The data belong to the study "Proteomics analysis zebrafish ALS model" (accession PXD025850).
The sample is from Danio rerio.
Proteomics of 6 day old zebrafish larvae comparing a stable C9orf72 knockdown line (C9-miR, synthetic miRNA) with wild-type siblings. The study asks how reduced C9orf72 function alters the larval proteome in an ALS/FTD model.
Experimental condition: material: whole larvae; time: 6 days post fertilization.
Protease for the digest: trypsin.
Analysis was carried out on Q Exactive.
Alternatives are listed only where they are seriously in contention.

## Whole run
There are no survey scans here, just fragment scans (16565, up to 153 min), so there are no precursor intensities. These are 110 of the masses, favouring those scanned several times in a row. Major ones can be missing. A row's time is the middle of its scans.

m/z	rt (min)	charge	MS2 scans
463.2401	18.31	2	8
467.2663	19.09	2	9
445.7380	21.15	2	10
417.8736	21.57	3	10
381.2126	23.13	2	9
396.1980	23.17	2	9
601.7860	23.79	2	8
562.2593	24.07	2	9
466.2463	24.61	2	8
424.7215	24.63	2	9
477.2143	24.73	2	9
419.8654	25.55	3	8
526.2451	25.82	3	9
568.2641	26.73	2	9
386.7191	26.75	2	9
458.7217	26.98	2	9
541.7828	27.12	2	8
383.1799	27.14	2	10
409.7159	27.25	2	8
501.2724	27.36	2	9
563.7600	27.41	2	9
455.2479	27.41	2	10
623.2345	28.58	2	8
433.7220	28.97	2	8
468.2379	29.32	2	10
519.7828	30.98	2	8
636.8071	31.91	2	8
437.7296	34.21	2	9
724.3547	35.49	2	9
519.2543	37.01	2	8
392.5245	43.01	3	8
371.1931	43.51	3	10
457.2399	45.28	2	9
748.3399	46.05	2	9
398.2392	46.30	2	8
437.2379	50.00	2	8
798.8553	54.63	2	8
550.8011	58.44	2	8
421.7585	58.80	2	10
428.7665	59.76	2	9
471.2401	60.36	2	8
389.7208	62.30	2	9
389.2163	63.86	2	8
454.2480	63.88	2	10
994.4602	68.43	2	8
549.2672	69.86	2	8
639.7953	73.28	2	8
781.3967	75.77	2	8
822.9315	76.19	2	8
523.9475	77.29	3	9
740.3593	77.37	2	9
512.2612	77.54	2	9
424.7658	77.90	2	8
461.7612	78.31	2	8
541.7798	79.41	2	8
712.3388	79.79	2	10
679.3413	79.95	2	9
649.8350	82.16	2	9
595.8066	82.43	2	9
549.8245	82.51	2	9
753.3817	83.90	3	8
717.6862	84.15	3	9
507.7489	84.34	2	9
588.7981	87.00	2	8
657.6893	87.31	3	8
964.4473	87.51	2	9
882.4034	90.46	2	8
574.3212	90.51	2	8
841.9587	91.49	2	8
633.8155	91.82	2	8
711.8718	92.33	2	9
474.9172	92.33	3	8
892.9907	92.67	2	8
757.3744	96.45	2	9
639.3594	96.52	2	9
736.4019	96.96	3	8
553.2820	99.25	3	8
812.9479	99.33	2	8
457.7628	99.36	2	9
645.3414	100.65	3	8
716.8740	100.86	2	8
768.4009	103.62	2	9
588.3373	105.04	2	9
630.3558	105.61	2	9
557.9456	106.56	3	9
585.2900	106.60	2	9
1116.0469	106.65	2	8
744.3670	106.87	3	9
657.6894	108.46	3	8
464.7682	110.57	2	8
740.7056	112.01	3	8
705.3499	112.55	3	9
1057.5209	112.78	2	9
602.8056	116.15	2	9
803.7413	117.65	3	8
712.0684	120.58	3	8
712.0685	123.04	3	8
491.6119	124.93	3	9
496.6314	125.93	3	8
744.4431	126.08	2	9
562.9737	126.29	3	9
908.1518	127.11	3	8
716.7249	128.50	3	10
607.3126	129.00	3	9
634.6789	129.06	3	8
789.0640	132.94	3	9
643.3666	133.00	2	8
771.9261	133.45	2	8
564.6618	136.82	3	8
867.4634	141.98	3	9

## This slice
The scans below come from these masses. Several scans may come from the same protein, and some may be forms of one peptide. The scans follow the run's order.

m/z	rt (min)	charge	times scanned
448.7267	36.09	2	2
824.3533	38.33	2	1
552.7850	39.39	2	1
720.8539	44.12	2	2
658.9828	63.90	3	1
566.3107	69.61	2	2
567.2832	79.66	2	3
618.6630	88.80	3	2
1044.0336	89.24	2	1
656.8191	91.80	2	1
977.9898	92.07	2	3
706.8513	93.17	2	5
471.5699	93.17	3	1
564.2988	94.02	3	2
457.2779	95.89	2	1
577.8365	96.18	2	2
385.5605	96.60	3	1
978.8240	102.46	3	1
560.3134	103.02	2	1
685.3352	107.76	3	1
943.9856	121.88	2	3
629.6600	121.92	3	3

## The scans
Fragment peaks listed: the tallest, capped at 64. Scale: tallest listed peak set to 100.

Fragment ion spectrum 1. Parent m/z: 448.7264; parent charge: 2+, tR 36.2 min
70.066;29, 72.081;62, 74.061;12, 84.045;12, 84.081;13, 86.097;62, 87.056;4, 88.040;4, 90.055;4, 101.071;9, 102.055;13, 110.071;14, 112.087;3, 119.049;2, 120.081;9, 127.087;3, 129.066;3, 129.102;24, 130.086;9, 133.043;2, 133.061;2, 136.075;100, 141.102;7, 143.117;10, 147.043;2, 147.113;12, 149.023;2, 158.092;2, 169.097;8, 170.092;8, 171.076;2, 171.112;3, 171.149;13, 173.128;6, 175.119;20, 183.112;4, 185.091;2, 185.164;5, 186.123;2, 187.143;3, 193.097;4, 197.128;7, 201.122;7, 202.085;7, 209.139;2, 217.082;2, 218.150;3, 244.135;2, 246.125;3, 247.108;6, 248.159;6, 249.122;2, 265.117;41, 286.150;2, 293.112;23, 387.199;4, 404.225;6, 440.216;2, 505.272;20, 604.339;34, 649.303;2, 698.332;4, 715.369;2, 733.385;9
Best candidate: YEVTTQR
Match probability: 99%
Annotated peaks: 175.119 y1 +R, 404.225 y3 +TQ, 505.272 y4 +T, 604.339 y5 +V, 733.385 y6 +E, 293.112 b2 +YE, 158.092 y1-NH3, 286.150 y2-NH3, 387.199 y3-NH3, 244.135 y4-H2O²⁺, 715.369 y6-H2O, 265.117 a2, 440.216 p-NH3²⁺, 173.128 internal-VT-CO, 183.112 internal-VT-H2O, 201.122 internal-VT, 72.081 imm V, 74.061 imm T, 84.045 imm E-H2O, 101.071 imm Q, 102.055 imm E, 112.087 imm R-NH3, 136.075 imm Y

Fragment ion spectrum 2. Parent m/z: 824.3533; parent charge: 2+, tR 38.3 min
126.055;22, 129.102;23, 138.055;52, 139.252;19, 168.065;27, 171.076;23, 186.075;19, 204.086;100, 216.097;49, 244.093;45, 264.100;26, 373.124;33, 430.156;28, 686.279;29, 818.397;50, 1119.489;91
Best candidate: NEEGVDGEADNGTAAAK
Match probability: 90%
Annotated peaks: 818.397 y9, 1119.489 y12 +DGE, 244.093 b2 +NE, 430.156 b4 +EG, 129.102 y1-H2O, 216.097 a2

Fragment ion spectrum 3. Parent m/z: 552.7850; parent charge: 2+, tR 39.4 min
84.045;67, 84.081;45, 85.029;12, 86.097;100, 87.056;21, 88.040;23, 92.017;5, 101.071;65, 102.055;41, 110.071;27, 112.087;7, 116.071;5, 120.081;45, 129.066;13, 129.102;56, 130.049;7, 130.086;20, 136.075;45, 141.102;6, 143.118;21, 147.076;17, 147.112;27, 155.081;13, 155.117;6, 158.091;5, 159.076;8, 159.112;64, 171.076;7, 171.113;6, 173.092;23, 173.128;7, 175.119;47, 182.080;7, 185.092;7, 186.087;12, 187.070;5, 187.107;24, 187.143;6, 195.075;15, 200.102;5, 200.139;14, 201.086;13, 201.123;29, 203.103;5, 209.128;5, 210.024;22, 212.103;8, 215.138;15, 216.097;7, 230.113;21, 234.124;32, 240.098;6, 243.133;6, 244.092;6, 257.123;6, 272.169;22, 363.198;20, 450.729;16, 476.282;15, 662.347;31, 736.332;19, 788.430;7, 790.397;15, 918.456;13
Best candidate: SVQQGELSTR
Match probability: 99%
Annotated peaks: 175.119 y1 +R, 363.198 y3 +ST, 476.282 y4 +L, 662.347 y6 +GE, 790.397 y7 +Q, 918.456 y8 +Q, 187.107 b2 +SV, 158.091 y1-NH3, 450.729 y8-H2O²⁺, 159.112 a2, 84.045 imm E-H2O, 86.097 imm L/I, 101.071 imm Q, 102.055 imm E, 112.087 imm R-NH3

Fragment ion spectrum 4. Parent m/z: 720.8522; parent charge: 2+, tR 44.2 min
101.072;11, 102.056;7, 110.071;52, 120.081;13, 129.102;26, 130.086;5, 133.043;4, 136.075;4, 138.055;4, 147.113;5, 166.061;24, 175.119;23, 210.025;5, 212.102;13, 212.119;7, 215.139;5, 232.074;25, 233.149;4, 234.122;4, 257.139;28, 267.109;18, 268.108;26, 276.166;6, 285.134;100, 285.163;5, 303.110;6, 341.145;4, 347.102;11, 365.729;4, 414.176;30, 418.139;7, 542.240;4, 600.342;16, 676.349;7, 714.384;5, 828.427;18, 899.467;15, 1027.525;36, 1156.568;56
Best candidate: FHEQANNPNLTR
Match probability: 99%
Annotated peaks: 175.119 y1 +R, 276.166 y2 +T, 600.342 y5 +PNL, 714.384 y6 +N, 828.427 y7 +N, 899.467 y8 +A, 1027.525 y9 +Q, 1156.568 y10 +E, 285.134 b2 +FH, 414.176 b3 +E, 542.240 b4 +Q, 257.139 a2, 212.102 internal-NP, 215.139 internal-LT, 267.109 internal-HE, 101.072 imm Q, 102.056 imm E, 110.071 imm H, 120.081 imm F

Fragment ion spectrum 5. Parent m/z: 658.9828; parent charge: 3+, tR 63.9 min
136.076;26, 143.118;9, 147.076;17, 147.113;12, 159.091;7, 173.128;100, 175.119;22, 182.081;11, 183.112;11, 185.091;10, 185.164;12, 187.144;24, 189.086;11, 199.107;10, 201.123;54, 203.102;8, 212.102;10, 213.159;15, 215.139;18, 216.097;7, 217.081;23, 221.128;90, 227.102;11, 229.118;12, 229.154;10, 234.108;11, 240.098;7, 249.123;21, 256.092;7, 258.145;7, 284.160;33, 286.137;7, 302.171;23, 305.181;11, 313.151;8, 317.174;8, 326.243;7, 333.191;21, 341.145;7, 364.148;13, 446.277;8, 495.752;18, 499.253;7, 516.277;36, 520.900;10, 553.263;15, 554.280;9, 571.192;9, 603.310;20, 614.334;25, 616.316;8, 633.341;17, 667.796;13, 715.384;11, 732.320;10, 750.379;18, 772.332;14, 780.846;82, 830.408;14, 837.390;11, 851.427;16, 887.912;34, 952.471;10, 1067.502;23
Best candidate: TVTLPENDDELDSTNRR
Match probability: 99%
Annotated peaks: 175.119 y1 +R, 633.341 y5, 317.174 y5²⁺, 495.752 y8²⁺ +ELD, 553.263 y9²⁺ +D, 667.796 y11²⁺ +ND, 732.320 y12²⁺ +E, 780.846 y13²⁺ +P, 837.390 y14²⁺ +L, 887.912 y15²⁺ +T, 201.123 b2 +TV, 302.171 b3 +T, 616.316 y5-NH3, 772.332 y13-NH3²⁺, 183.112 b2-H2O, 284.160 b3-H2O, 173.128 a2, 187.144 internal-TL-CO, 189.086 internal-ST, 199.107 internal-PE-CO, 215.139 internal-TL, 216.097 internal-TN, 227.102 internal-PE, 341.145 internal-PEN
Likely co-fragmented peptide: IDGTVDTPPC[+57.0215]LK (2+, m/z 658.33): 147.113 y1, 229.118 b2, 286.137 b3, 614.334 y5, 715.384 y6, 830.408 y7

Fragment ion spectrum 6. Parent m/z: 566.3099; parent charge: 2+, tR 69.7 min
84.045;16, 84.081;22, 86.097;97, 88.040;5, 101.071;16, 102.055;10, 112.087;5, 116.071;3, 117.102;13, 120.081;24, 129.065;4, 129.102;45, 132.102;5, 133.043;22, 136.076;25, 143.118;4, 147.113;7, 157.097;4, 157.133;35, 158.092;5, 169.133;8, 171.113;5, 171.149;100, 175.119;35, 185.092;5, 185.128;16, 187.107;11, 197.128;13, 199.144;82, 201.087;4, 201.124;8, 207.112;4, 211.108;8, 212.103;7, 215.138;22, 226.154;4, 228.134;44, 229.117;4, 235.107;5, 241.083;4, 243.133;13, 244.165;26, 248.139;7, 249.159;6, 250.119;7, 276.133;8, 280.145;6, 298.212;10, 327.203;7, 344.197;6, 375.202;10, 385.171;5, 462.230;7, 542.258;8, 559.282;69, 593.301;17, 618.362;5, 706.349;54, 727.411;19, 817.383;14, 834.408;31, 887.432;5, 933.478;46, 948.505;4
Best candidate: VVVQFPSAER
Match probability: 99%
Annotated peaks: 175.119 y1 +R, 375.202 y3 +AE, 462.230 y4 +S, 559.282 y5 +P, 280.145 y5²⁺, 706.349 y6 +F, 834.408 y7 +Q, 933.478 y8 +V, 199.144 b2 +VV, 298.212 b3 +V, 158.092 y1-NH3, 542.258 y5-NH3, 817.383 y7-NH3, 171.149 a2, 157.097 internal-PS-CO, 185.092 internal-PS, 201.087 internal-AE, 228.134 internal-VQ, 248.139 internal-QF-CO, 276.133 internal-QF, 327.203 internal-VVQ, 385.171 internal-PSAE, 84.045 imm E-H2O, 101.071 imm Q, 102.055 imm E, 112.087 imm R-NH3, 120.081 imm F

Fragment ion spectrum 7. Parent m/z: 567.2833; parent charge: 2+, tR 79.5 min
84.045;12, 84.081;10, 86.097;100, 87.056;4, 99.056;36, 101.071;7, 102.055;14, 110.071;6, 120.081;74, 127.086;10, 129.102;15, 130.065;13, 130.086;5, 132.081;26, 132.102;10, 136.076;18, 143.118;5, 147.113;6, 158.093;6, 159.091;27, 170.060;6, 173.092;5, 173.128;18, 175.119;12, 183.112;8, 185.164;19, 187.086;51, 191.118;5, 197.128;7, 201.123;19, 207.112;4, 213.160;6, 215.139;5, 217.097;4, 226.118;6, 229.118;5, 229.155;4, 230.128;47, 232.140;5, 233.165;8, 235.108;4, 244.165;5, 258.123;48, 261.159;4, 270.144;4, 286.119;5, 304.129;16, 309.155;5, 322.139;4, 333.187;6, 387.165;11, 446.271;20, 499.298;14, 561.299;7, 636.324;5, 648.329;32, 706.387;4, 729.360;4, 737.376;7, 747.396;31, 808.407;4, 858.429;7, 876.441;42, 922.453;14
Best candidate: AWEVSDLTGR
Match probability: 99%
Annotated peaks: 175.119 y1 +R, 232.140 y2 +G, 333.187 y3 +T, 446.271 y4 +L, 561.299 y5 +D, 648.329 y6 +S, 747.396 y7 +V, 876.441 y8 +E, 258.123 b2 +AW, 387.165 b3 +E, 158.093 y1-NH3, 858.429 y8-H2O, 230.128 a2, 197.128 internal-LT-H2O, 201.123 internal-EV-CO, 215.139 internal-LT, 229.118 internal-EV, 84.045 imm E-H2O, 86.097 imm L/I, 102.055 imm E, 159.091 imm W
Likely co-fragmented peptide: IVNATGFWAR (2+, m/z 567.81): 213.160 b2, 636.324 y5, 737.376 y6, 808.407 y7, 922.453 y8

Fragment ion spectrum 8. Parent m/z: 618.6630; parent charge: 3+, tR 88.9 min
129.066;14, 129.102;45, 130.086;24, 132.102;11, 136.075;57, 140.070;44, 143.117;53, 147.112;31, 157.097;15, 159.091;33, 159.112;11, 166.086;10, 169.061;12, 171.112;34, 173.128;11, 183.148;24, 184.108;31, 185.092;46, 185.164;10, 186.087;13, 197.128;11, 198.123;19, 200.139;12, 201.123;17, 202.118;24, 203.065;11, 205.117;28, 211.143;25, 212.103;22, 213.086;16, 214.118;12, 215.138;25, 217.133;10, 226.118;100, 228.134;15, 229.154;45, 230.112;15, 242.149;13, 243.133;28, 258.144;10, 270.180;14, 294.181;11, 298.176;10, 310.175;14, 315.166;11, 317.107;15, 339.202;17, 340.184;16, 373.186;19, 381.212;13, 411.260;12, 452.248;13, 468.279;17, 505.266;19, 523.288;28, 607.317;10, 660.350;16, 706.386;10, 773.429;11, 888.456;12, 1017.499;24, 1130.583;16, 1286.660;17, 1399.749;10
Best candidate: QTPQIGVIEDLHAAAYK
Match probability: 99%
Annotated peaks: 147.112 y1 +K, 310.175 y2 +Y, 381.212 y3 +A, 452.248 y4 +A, 523.288 y5 +A, 660.350 y6 +H, 773.429 y7 +L, 888.456 y8 +D, 1017.499 y9 +E, 1130.583 y10 +I, 1286.660 y12 +GV, 1399.749 y13 +I, 230.112 b2 +QT, 129.102 y1-H2O, 130.086 y1-NH3, 212.103 b2-H2O, 213.086 b2-NH3, 607.317 b6-H2O, 706.386 b7-H2O, 202.118 a2, 214.118 internal-AAA, 270.180 internal-IGV, 339.202 internal-PQI, 136.075 imm Y

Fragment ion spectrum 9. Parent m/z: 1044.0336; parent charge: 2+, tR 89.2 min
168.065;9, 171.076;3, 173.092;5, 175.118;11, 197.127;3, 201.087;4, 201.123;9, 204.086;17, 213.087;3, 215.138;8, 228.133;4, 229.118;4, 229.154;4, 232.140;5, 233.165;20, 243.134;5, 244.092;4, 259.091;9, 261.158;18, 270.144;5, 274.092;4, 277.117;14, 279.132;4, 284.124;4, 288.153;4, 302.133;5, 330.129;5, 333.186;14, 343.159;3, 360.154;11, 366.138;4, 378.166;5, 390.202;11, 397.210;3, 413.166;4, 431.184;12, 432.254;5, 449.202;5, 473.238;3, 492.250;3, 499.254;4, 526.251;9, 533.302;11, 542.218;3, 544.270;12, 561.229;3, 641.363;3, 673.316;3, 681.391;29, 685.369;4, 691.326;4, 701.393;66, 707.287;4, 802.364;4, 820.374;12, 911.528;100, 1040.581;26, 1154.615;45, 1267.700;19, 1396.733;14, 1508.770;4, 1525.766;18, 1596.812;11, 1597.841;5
Best candidate: IFETAEELNEPLPATVTGR
Match probability: 99%
Annotated peaks: 175.118 y1 +R, 232.140 y2 +G, 333.186 y3 +T, 432.254 y4 +V, 533.302 y5 +T, 701.393 y7 +PA, 911.528 y9 +PL, 1040.581 y10 +E, 1154.615 y11 +N, 1267.700 y12 +L, 1396.733 y13 +E, 1525.766 y14 +E, 1596.812 y15 +A, 261.158 b2 +IF, 390.202 b3 +E, 691.326 b6 +TAE, 820.374 b7 +E, 1508.770 y14-NH3, 473.238 b4-H2O, 544.270 b5-H2O, 673.316 b6-H2O, 802.364 b7-H2O, 233.165 a2, 173.092 internal-TA, 201.087 internal-AE, 201.123 internal-TV, 215.138 internal-EL-CO, 228.133 internal-LN, 243.134 internal-EL, 244.092 internal-NE, 259.091 internal-EE, 270.144 internal-PAT, 277.117 internal-FE, 284.124 internal-ETA-H2O, 302.133 internal-ETA, 330.129 internal-AEE, 360.154 internal-FET-H2O, 378.166 internal-FET, 449.202 internal-FETA

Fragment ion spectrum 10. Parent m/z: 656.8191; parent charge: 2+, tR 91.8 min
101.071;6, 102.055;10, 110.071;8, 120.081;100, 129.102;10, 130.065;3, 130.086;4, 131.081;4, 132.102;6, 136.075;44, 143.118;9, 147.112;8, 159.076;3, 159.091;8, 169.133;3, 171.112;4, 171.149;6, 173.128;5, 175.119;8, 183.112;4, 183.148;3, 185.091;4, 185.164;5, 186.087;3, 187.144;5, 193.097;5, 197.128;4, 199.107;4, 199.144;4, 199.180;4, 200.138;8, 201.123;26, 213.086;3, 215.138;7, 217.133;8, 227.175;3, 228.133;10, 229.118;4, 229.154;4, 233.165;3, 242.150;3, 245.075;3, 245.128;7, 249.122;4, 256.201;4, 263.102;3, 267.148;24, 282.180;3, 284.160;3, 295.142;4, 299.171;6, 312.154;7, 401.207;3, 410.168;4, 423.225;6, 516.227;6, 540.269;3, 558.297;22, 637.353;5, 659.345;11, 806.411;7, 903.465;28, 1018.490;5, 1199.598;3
Best candidate: FFDPFTPTNAR
Match probability: 99%
Annotated peaks: 175.119 y1 +R, 558.297 y5, 659.345 y6 +T, 806.411 y7 +F, 903.465 y8 +P, 1018.490 y9 +D, 295.142 b2 +FF, 410.168 b3 +D, 267.148 a2, 120.081 imm F

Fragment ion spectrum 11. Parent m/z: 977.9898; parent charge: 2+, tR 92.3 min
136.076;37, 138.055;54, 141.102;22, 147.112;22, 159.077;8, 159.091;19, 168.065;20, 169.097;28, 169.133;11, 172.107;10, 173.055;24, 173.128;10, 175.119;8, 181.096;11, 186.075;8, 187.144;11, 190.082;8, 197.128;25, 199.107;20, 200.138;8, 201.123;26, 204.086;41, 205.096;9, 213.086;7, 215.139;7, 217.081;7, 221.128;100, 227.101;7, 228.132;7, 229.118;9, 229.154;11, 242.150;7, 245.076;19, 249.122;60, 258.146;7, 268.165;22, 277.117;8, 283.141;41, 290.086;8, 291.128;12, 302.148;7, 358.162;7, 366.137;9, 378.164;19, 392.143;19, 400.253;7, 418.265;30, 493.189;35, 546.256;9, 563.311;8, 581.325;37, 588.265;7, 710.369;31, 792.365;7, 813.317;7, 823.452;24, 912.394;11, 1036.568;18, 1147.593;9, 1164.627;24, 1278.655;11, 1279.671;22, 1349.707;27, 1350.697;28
Best candidate: TFEDLANQNVIEYGTIK
Match probability: 99%
Annotated peaks: 147.112 y1 +K, 418.265 y4 +GTI, 581.325 y5 +Y, 710.369 y6 +E, 823.452 y7 +I, 1036.568 y9 +NV, 1164.627 y10 +Q, 1278.655 y11 +N, 1349.707 y12 +A, 249.122 b2 +TF, 378.164 b3 +E, 493.189 b4 +D, 400.253 y4-H2O, 563.311 y5-H2O, 1147.593 y10-NH3, 588.265 b5-H2O, 221.128 a2, 159.077 internal-GT, 187.144 internal-TI-CO, 197.128 internal-TI-H2O, 201.123 internal-DL-CO, 215.139 internal-TI, 217.081 internal-ED-CO, 229.118 internal-DL, 245.076 internal-ED, 277.117 internal-FE, 358.162 internal-EDL, 392.143 internal-FED, 136.076 imm Y

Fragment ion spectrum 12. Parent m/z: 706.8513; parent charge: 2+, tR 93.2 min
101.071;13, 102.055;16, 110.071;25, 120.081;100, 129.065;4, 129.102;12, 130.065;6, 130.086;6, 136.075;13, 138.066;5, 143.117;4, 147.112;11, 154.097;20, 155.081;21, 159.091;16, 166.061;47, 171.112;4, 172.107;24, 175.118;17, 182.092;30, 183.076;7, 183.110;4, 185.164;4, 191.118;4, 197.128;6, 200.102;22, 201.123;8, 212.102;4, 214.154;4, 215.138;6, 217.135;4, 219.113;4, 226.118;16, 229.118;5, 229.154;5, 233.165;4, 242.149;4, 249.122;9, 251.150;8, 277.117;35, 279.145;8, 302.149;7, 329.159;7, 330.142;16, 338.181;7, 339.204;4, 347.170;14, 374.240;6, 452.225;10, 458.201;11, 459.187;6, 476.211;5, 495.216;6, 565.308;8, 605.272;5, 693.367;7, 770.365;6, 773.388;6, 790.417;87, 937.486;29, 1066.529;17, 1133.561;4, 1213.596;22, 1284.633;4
Best candidate: QAFEFPQINYR
Match probability: 99%
Annotated peaks: 175.118 y1 +R, 338.181 y2 +Y, 452.225 y3 +N, 565.308 y4 +I, 693.367 y5 +Q, 790.417 y6 +P, 937.486 y7 +F, 1066.529 y8 +E, 1213.596 y9 +F, 1284.633 y10 +A, 200.102 b2 +QA, 347.170 b3 +F, 476.211 b4 +E, 773.388 y6-NH3, 182.092 b2-H2O, 183.076 b2-NH3, 329.159 b3-H2O, 330.142 b3-NH3, 458.201 b4-H2O, 459.187 b4-NH3, 605.272 b5-H2O, 101.071 a1, 172.107 a2, 191.118 internal-AF-CO, 214.154 internal-QI-CO, 219.113 internal-AF, 226.118 internal-PQ, 242.149 internal-QI, 249.122 internal-FE-CO, 277.117 internal-FE, 339.204 internal-PQI, 102.055 imm E, 120.081 imm F, 136.075 imm Y

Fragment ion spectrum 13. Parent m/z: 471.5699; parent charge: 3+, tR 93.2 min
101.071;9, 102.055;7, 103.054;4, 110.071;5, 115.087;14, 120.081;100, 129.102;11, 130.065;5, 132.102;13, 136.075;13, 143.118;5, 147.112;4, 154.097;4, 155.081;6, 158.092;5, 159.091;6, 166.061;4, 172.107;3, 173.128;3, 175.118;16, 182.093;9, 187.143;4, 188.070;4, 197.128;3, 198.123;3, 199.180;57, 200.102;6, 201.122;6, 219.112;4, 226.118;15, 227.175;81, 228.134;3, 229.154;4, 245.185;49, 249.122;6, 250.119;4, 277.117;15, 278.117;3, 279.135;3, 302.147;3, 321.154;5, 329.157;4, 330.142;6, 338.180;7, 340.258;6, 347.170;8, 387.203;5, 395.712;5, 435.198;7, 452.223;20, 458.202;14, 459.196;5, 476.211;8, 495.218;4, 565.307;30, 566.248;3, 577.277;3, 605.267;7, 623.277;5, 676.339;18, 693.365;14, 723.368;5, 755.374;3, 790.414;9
Same neutral mass as scan 12, in a different charge state and at about the same time. The peaks in common include that scan's b3, b4, y1, y2, y3, y4, y5 and y6.
Best candidate: QAFEFPQINYR
Match probability: 99%
Annotated peaks: 175.118 y1 +R, 338.180 y2 +Y, 452.223 y3 +N, 565.307 y4 +I, 693.365 y5 +Q, 790.414 y6 +P, 395.712 y6²⁺, 200.102 b2 +QA, 347.170 b3 +F, 476.211 b4 +E, 623.277 b5 +F, 158.092 y1-NH3, 321.154 y2-NH3, 435.198 y3-NH3, 676.339 y5-NH3, 387.203 y6-NH3²⁺, 182.093 b2-H2O, 329.157 b3-H2O, 330.142 b3-NH3, 458.202 b4-H2O, 605.267 b5-H2O, 101.071 a1, 172.107 a2, 198.123 internal-PQ-CO, 219.112 internal-AF, 226.118 internal-PQ, 228.134 internal-IN, 249.122 internal-FE-CO, 277.117 internal-FE, 495.218 internal-AFEF, 102.055 imm E, 120.081 imm F, 136.075 imm Y

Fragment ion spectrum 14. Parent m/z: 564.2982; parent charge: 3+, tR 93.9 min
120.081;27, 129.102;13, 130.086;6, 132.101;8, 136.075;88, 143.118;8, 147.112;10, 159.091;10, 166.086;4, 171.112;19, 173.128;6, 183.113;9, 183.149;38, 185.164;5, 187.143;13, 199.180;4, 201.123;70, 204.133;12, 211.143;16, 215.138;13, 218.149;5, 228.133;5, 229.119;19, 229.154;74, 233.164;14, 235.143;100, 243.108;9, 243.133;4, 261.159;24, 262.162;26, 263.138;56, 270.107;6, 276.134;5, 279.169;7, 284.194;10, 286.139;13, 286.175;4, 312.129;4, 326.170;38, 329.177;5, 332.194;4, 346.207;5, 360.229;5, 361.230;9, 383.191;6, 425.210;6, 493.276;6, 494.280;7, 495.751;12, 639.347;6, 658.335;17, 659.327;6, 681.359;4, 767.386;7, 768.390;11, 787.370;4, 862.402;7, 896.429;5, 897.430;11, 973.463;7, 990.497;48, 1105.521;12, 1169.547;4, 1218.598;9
Best candidate: YVIPLDPFREEQGK
Match probability: 99%
Annotated peaks: 147.112 y1 +K, 204.133 y2 +G, 332.194 y3 +Q, 990.497 y8, 495.751 y8²⁺, 1105.521 y9 +D, 1218.598 y10 +L, 658.335 y11²⁺ +P, 263.138 b2 +YV, 129.102 y1-H2O, 130.086 y1-NH3, 973.463 y8-NH3, 235.143 a2, 326.170 internal-PLD, 787.370 internal-PFREEQ, 120.081 imm F, 136.075 imm Y

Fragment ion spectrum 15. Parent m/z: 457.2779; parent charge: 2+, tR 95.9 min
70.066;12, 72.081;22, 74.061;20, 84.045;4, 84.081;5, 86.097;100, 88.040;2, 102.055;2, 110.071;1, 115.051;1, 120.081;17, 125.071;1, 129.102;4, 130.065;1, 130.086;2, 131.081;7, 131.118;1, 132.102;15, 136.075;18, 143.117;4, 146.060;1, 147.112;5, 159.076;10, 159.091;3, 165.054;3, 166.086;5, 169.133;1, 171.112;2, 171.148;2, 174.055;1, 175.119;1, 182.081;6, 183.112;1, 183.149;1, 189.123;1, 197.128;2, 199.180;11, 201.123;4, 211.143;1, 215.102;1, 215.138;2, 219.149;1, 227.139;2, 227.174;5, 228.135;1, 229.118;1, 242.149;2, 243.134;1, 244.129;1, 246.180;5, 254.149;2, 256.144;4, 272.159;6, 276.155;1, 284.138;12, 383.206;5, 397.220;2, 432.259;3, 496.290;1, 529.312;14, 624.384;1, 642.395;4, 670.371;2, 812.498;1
Best candidate: unassigned

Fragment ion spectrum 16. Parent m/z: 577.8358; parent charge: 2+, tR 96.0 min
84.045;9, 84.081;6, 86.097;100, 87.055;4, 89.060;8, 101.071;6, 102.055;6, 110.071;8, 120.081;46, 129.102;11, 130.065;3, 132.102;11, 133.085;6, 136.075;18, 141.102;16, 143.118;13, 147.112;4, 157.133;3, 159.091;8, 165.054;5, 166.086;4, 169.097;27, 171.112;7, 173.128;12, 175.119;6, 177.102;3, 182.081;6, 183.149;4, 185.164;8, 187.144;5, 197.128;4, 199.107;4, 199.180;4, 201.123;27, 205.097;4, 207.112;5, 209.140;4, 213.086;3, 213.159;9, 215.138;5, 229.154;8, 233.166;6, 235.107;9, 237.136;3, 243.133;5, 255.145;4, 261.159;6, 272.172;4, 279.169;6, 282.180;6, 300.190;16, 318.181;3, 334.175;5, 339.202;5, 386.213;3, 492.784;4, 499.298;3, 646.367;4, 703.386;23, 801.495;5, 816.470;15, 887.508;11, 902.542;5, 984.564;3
Best candidate: GLPALGFINPR
Match probability: 99%
Annotated peaks: 175.119 y1 +R, 272.172 y2 +P, 386.213 y3 +N, 499.298 y4 +I, 646.367 y5 +F, 703.386 y6 +G, 816.470 y7 +L, 887.508 y8 +A, 984.564 y9 +P, 492.784 y9²⁺, 171.112 b2 +GL, 339.202 b4 +PA, 255.145 y2-NH3, 143.118 a2, 141.102 internal-PA-CO, 169.097 internal-PA, 177.102 internal-GF-CO, 205.097 internal-GF, 233.166 internal-FI-CO, 261.159 internal-FI, 282.180 internal-LPA, 318.181 internal-LGF, 86.097 imm L/I, 87.055 imm N, 120.081 imm F

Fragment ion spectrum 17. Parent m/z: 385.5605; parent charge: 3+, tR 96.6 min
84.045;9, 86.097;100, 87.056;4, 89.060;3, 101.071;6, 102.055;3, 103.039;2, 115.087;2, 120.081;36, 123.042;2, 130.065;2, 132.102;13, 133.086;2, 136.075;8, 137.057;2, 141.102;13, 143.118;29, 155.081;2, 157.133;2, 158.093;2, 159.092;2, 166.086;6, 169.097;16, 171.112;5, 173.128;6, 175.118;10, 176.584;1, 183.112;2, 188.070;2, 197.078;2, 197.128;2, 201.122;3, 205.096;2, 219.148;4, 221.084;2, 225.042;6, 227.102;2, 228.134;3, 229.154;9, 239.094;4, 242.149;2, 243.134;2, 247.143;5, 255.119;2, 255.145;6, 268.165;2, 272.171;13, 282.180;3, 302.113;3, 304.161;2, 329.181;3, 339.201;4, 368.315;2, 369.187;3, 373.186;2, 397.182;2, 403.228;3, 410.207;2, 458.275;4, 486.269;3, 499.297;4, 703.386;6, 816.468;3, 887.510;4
Same neutral mass as scan 16, in a different charge state. Recurring here: that scan's b2, b4, y1, y2, y4, y6, y7 and y8.
Best candidate: GLPALGFINPR
Match probability: 99%
Annotated peaks: 175.118 y1 +R, 272.171 y2 +P, 499.297 y4 +IN, 703.386 y6 +GF, 816.468 y7 +L, 887.510 y8 +A, 171.112 b2 +GL, 268.165 b3 +P, 339.201 b4 +A, 158.093 y1-NH3, 255.145 y2-NH3, 369.187 y3-NH3, 143.118 a2, 141.102 internal-PA-CO, 169.097 internal-PA, 205.096 internal-GF, 228.134 internal-IN, 242.149 internal-ALG, 282.180 internal-LPA, 486.269 internal-PALGF, 86.097 imm L/I, 87.056 imm N, 120.081 imm F

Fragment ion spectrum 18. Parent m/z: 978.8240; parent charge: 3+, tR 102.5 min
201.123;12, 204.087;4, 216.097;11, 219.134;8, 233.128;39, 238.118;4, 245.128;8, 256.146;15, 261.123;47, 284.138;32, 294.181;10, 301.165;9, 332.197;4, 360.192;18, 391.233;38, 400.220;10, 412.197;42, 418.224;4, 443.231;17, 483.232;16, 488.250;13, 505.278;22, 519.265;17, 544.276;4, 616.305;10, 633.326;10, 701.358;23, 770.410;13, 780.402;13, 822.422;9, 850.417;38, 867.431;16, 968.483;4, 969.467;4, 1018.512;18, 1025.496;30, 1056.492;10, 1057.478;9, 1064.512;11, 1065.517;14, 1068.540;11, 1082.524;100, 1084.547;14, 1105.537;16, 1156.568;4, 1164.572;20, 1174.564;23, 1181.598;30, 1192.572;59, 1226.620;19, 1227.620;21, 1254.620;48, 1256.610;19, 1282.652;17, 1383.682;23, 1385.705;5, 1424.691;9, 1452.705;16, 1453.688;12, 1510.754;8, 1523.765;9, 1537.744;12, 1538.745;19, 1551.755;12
Best candidate: NTFRPSFPASSPYVTTVGGTSFQNPFK
Match probability: 90%
Annotated peaks: 294.181 y2 +FK, 391.233 y3 +P, 505.278 y4 +N, 633.326 y5 +Q, 780.402 y6 +F, 867.431 y7 +S, 968.483 y8 +T, 1025.496 y9 +G, 1082.524 y10 +G, 1181.598 y11 +V, 1282.652 y12 +T, 1383.682 y13 +T, 216.097 b2 +NT, 519.265 b4 +FR, 850.417 b7 +PSF, 1018.512 b9 +PA, 1105.537 b10 +S, 1192.572 b11 +S, 1452.705 b13 +PY, 1551.755 b14 +V, 488.250 y4-NH3, 616.305 y5-NH3, 1064.512 y10-H2O, 1164.572 y11-NH3, 544.276 b10-H2O²⁺, 1174.564 b11-H2O, 822.422 a7, 1424.691 a13, 1523.765 a14, 201.123 internal-VT, 233.128 internal-PY-CO, 245.128 internal-FP, 261.123 internal-PY, 360.192 internal-PYV, 1065.517 y10-H2O+i

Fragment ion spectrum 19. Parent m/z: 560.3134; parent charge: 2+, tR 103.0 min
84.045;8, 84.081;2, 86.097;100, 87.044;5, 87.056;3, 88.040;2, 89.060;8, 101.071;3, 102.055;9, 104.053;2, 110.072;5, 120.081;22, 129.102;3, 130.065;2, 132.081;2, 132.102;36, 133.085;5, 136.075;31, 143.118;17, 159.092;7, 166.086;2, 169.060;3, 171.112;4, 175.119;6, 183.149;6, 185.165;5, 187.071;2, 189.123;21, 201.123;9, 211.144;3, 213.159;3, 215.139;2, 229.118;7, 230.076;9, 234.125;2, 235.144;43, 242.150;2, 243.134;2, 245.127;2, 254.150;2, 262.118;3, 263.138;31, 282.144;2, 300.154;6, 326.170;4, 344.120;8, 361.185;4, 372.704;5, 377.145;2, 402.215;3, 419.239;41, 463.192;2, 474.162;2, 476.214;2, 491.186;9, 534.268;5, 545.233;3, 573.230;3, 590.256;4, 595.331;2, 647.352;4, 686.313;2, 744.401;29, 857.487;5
Relative to scan 14, this peptide measures about 571.26 Da lighter. Shared peaks include that scan's b2. Shifted by that mass, divided by the ion's charge: that scan's y8 to 419.239 (y3 here), y9 to 534.268 (y4 here), y10 to 647.352 (y5 here), y11²⁺ to 372.704 (y6²⁺ here).
Best candidate: YVIPLDPFR
Match probability: 99%
Annotated peaks: 175.119 y1 +R, 419.239 y3 +PF, 534.268 y4 +D, 647.352 y5 +L, 744.401 y6 +P, 372.704 y6²⁺, 857.487 y7 +I, 263.138 b2 +YV, 402.215 y3-NH3, 245.127 b2-H2O, 235.144 a2, 183.149 internal-IP-CO, 185.165 internal-VI-CO, 201.123 internal-LD-CO, 211.144 internal-IP, 213.159 internal-VI, 229.118 internal-LD, 326.170 internal-PLD, 86.097 imm L/I, 88.040 imm D, 120.081 imm F, 136.075 imm Y

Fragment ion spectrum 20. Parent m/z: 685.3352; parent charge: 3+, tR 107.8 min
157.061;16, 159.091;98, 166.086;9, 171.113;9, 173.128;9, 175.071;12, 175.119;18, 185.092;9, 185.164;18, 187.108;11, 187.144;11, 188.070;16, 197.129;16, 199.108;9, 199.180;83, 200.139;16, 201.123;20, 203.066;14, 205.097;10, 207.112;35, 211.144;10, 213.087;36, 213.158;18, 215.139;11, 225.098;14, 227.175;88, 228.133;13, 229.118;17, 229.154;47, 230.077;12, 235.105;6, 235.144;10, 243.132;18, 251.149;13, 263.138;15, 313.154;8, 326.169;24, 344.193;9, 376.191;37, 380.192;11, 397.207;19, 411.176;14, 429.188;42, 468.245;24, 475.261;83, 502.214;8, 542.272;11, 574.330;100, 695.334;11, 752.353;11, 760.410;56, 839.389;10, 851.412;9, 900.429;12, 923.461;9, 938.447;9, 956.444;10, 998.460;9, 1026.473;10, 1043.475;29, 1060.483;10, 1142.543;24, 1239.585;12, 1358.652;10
Best candidate: AYPDLAALSDNYWVVSNR
Match probability: 90%
Annotated peaks: 175.119 y1 +R, 376.191 y3 +SN, 475.261 y4 +V, 574.330 y5 +V, 760.410 y6 +W, 923.461 y7 +Y, 1239.585 y10 +SDN, 235.105 b2 +AY, 542.272 b5-H2O, 207.112 a2, 326.169 internal-PDL, 397.207 internal-PDLA, 468.245 internal-PDLAA, 159.091 imm W

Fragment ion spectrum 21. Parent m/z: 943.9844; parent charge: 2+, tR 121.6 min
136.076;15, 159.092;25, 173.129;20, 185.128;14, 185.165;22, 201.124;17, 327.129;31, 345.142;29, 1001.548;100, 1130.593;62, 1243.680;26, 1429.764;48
Best candidate: ADGTIWLEPEVLFSGPR
Match probability: 90%
Annotated peaks: 1001.548 y9, 1130.593 y10 +E, 1243.680 y11 +L, 1429.764 y12 +W, 345.142 b4, 327.129 b4-H2O, 159.092 imm W

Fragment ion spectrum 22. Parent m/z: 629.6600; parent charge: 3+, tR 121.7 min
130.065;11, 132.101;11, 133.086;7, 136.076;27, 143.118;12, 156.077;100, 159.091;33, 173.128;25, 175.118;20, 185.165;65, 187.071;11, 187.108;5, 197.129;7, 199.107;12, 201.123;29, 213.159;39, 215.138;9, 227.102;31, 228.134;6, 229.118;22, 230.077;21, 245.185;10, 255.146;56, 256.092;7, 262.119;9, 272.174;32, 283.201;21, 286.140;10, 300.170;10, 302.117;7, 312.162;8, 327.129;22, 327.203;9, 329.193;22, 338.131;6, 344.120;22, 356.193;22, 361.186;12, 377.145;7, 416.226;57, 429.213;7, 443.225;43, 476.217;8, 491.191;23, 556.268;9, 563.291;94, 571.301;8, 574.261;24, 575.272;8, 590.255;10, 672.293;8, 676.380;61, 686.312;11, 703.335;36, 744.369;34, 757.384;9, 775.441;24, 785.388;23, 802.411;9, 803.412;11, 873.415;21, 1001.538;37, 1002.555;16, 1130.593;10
Best candidate: ADGTIWLEPEVLFSGPR
Match probability: 99%
Annotated peaks: 175.118 y1 +R, 272.174 y2 +P, 329.193 y3 +G, 416.226 y4 +S, 563.291 y5 +F, 676.380 y6 +L, 775.441 y7 +V, 1001.538 y9 +PE, 1130.593 y10 +E, 187.071 b2 +AD, 757.384 b7, 255.146 y2-NH3, 312.162 y3-NH3, 327.129 b4-H2O, 429.213 internal-WLE, 159.091 imm W

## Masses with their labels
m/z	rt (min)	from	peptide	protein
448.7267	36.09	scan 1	YEVTTQR	tnnt3b
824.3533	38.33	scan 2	NEEGVDGEADNGTAAAK	apex1
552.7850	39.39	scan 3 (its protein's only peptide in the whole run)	SVQQGELSTR	ckap4 (rests on one peptide)
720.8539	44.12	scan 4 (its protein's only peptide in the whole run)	FHEQANNPNLTR	hhatla (rests on one peptide)
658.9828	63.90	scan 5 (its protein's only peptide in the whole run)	TVTLPENDDELDSTNRR	polr2b (rests on one peptide)
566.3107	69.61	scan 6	VVVQFPSAER	rpe65a
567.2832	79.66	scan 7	AWEVSDLTGR	uqcrc2b
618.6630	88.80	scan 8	QTPQIGVIEDLHAAAYK	uqcrc2b
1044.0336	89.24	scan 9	IFETAEELNEPLPATVTGR	rpe65a
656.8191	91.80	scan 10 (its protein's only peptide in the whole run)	FFDPFTPTNAR	cldn1 (rests on one peptide)
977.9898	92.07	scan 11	TFEDLANQNVIEYGTIK	si:ch211-251b21.1
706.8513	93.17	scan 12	QAFEFPQINYR	rpe65a
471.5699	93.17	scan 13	QAFEFPQINYR	rpe65a
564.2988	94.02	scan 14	YVIPLDPFREEQGK	rpe65a
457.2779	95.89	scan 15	unassigned	-
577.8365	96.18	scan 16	GLPALGFINPR	tpp1
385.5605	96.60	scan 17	GLPALGFINPR	tpp1
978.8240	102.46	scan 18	NTFRPSFPASSPYVTTVGGTSFQNPFK	tpp1
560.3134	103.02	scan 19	YVIPLDPFR	rpe65a
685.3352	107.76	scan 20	AYPDLAALSDNYWVVSNR	tpp1
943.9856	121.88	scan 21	ADGTIWLEPEVLFSGPR	rpe65a
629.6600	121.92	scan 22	ADGTIWLEPEVLFSGPR	rpe65a

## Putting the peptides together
- Scans 6, 9, 12, 13, 14, 19, 21 and 22: 6 peptides of Retinoid isomerohydrolase (rpe65a, Q6PBW5). These scans cover residues 15-33, 225-234, 368-381 and 397-424 of its 531 residues.
- Scans 7 and 8: 2 peptides of Cytochrome b-c1 complex subunit 2, mitochondrial (uqcrc2b, Q6IQ59). These scans cover residues 149-158 and 168-184 of its 454 residues.
- Scans 16, 17, 18 and 20: 3 peptides of Tripeptidyl-peptidase 1 (tpp1, F8W2M8). These scans cover residues 367-393, 443-460 and 491-501 of its 557 residues.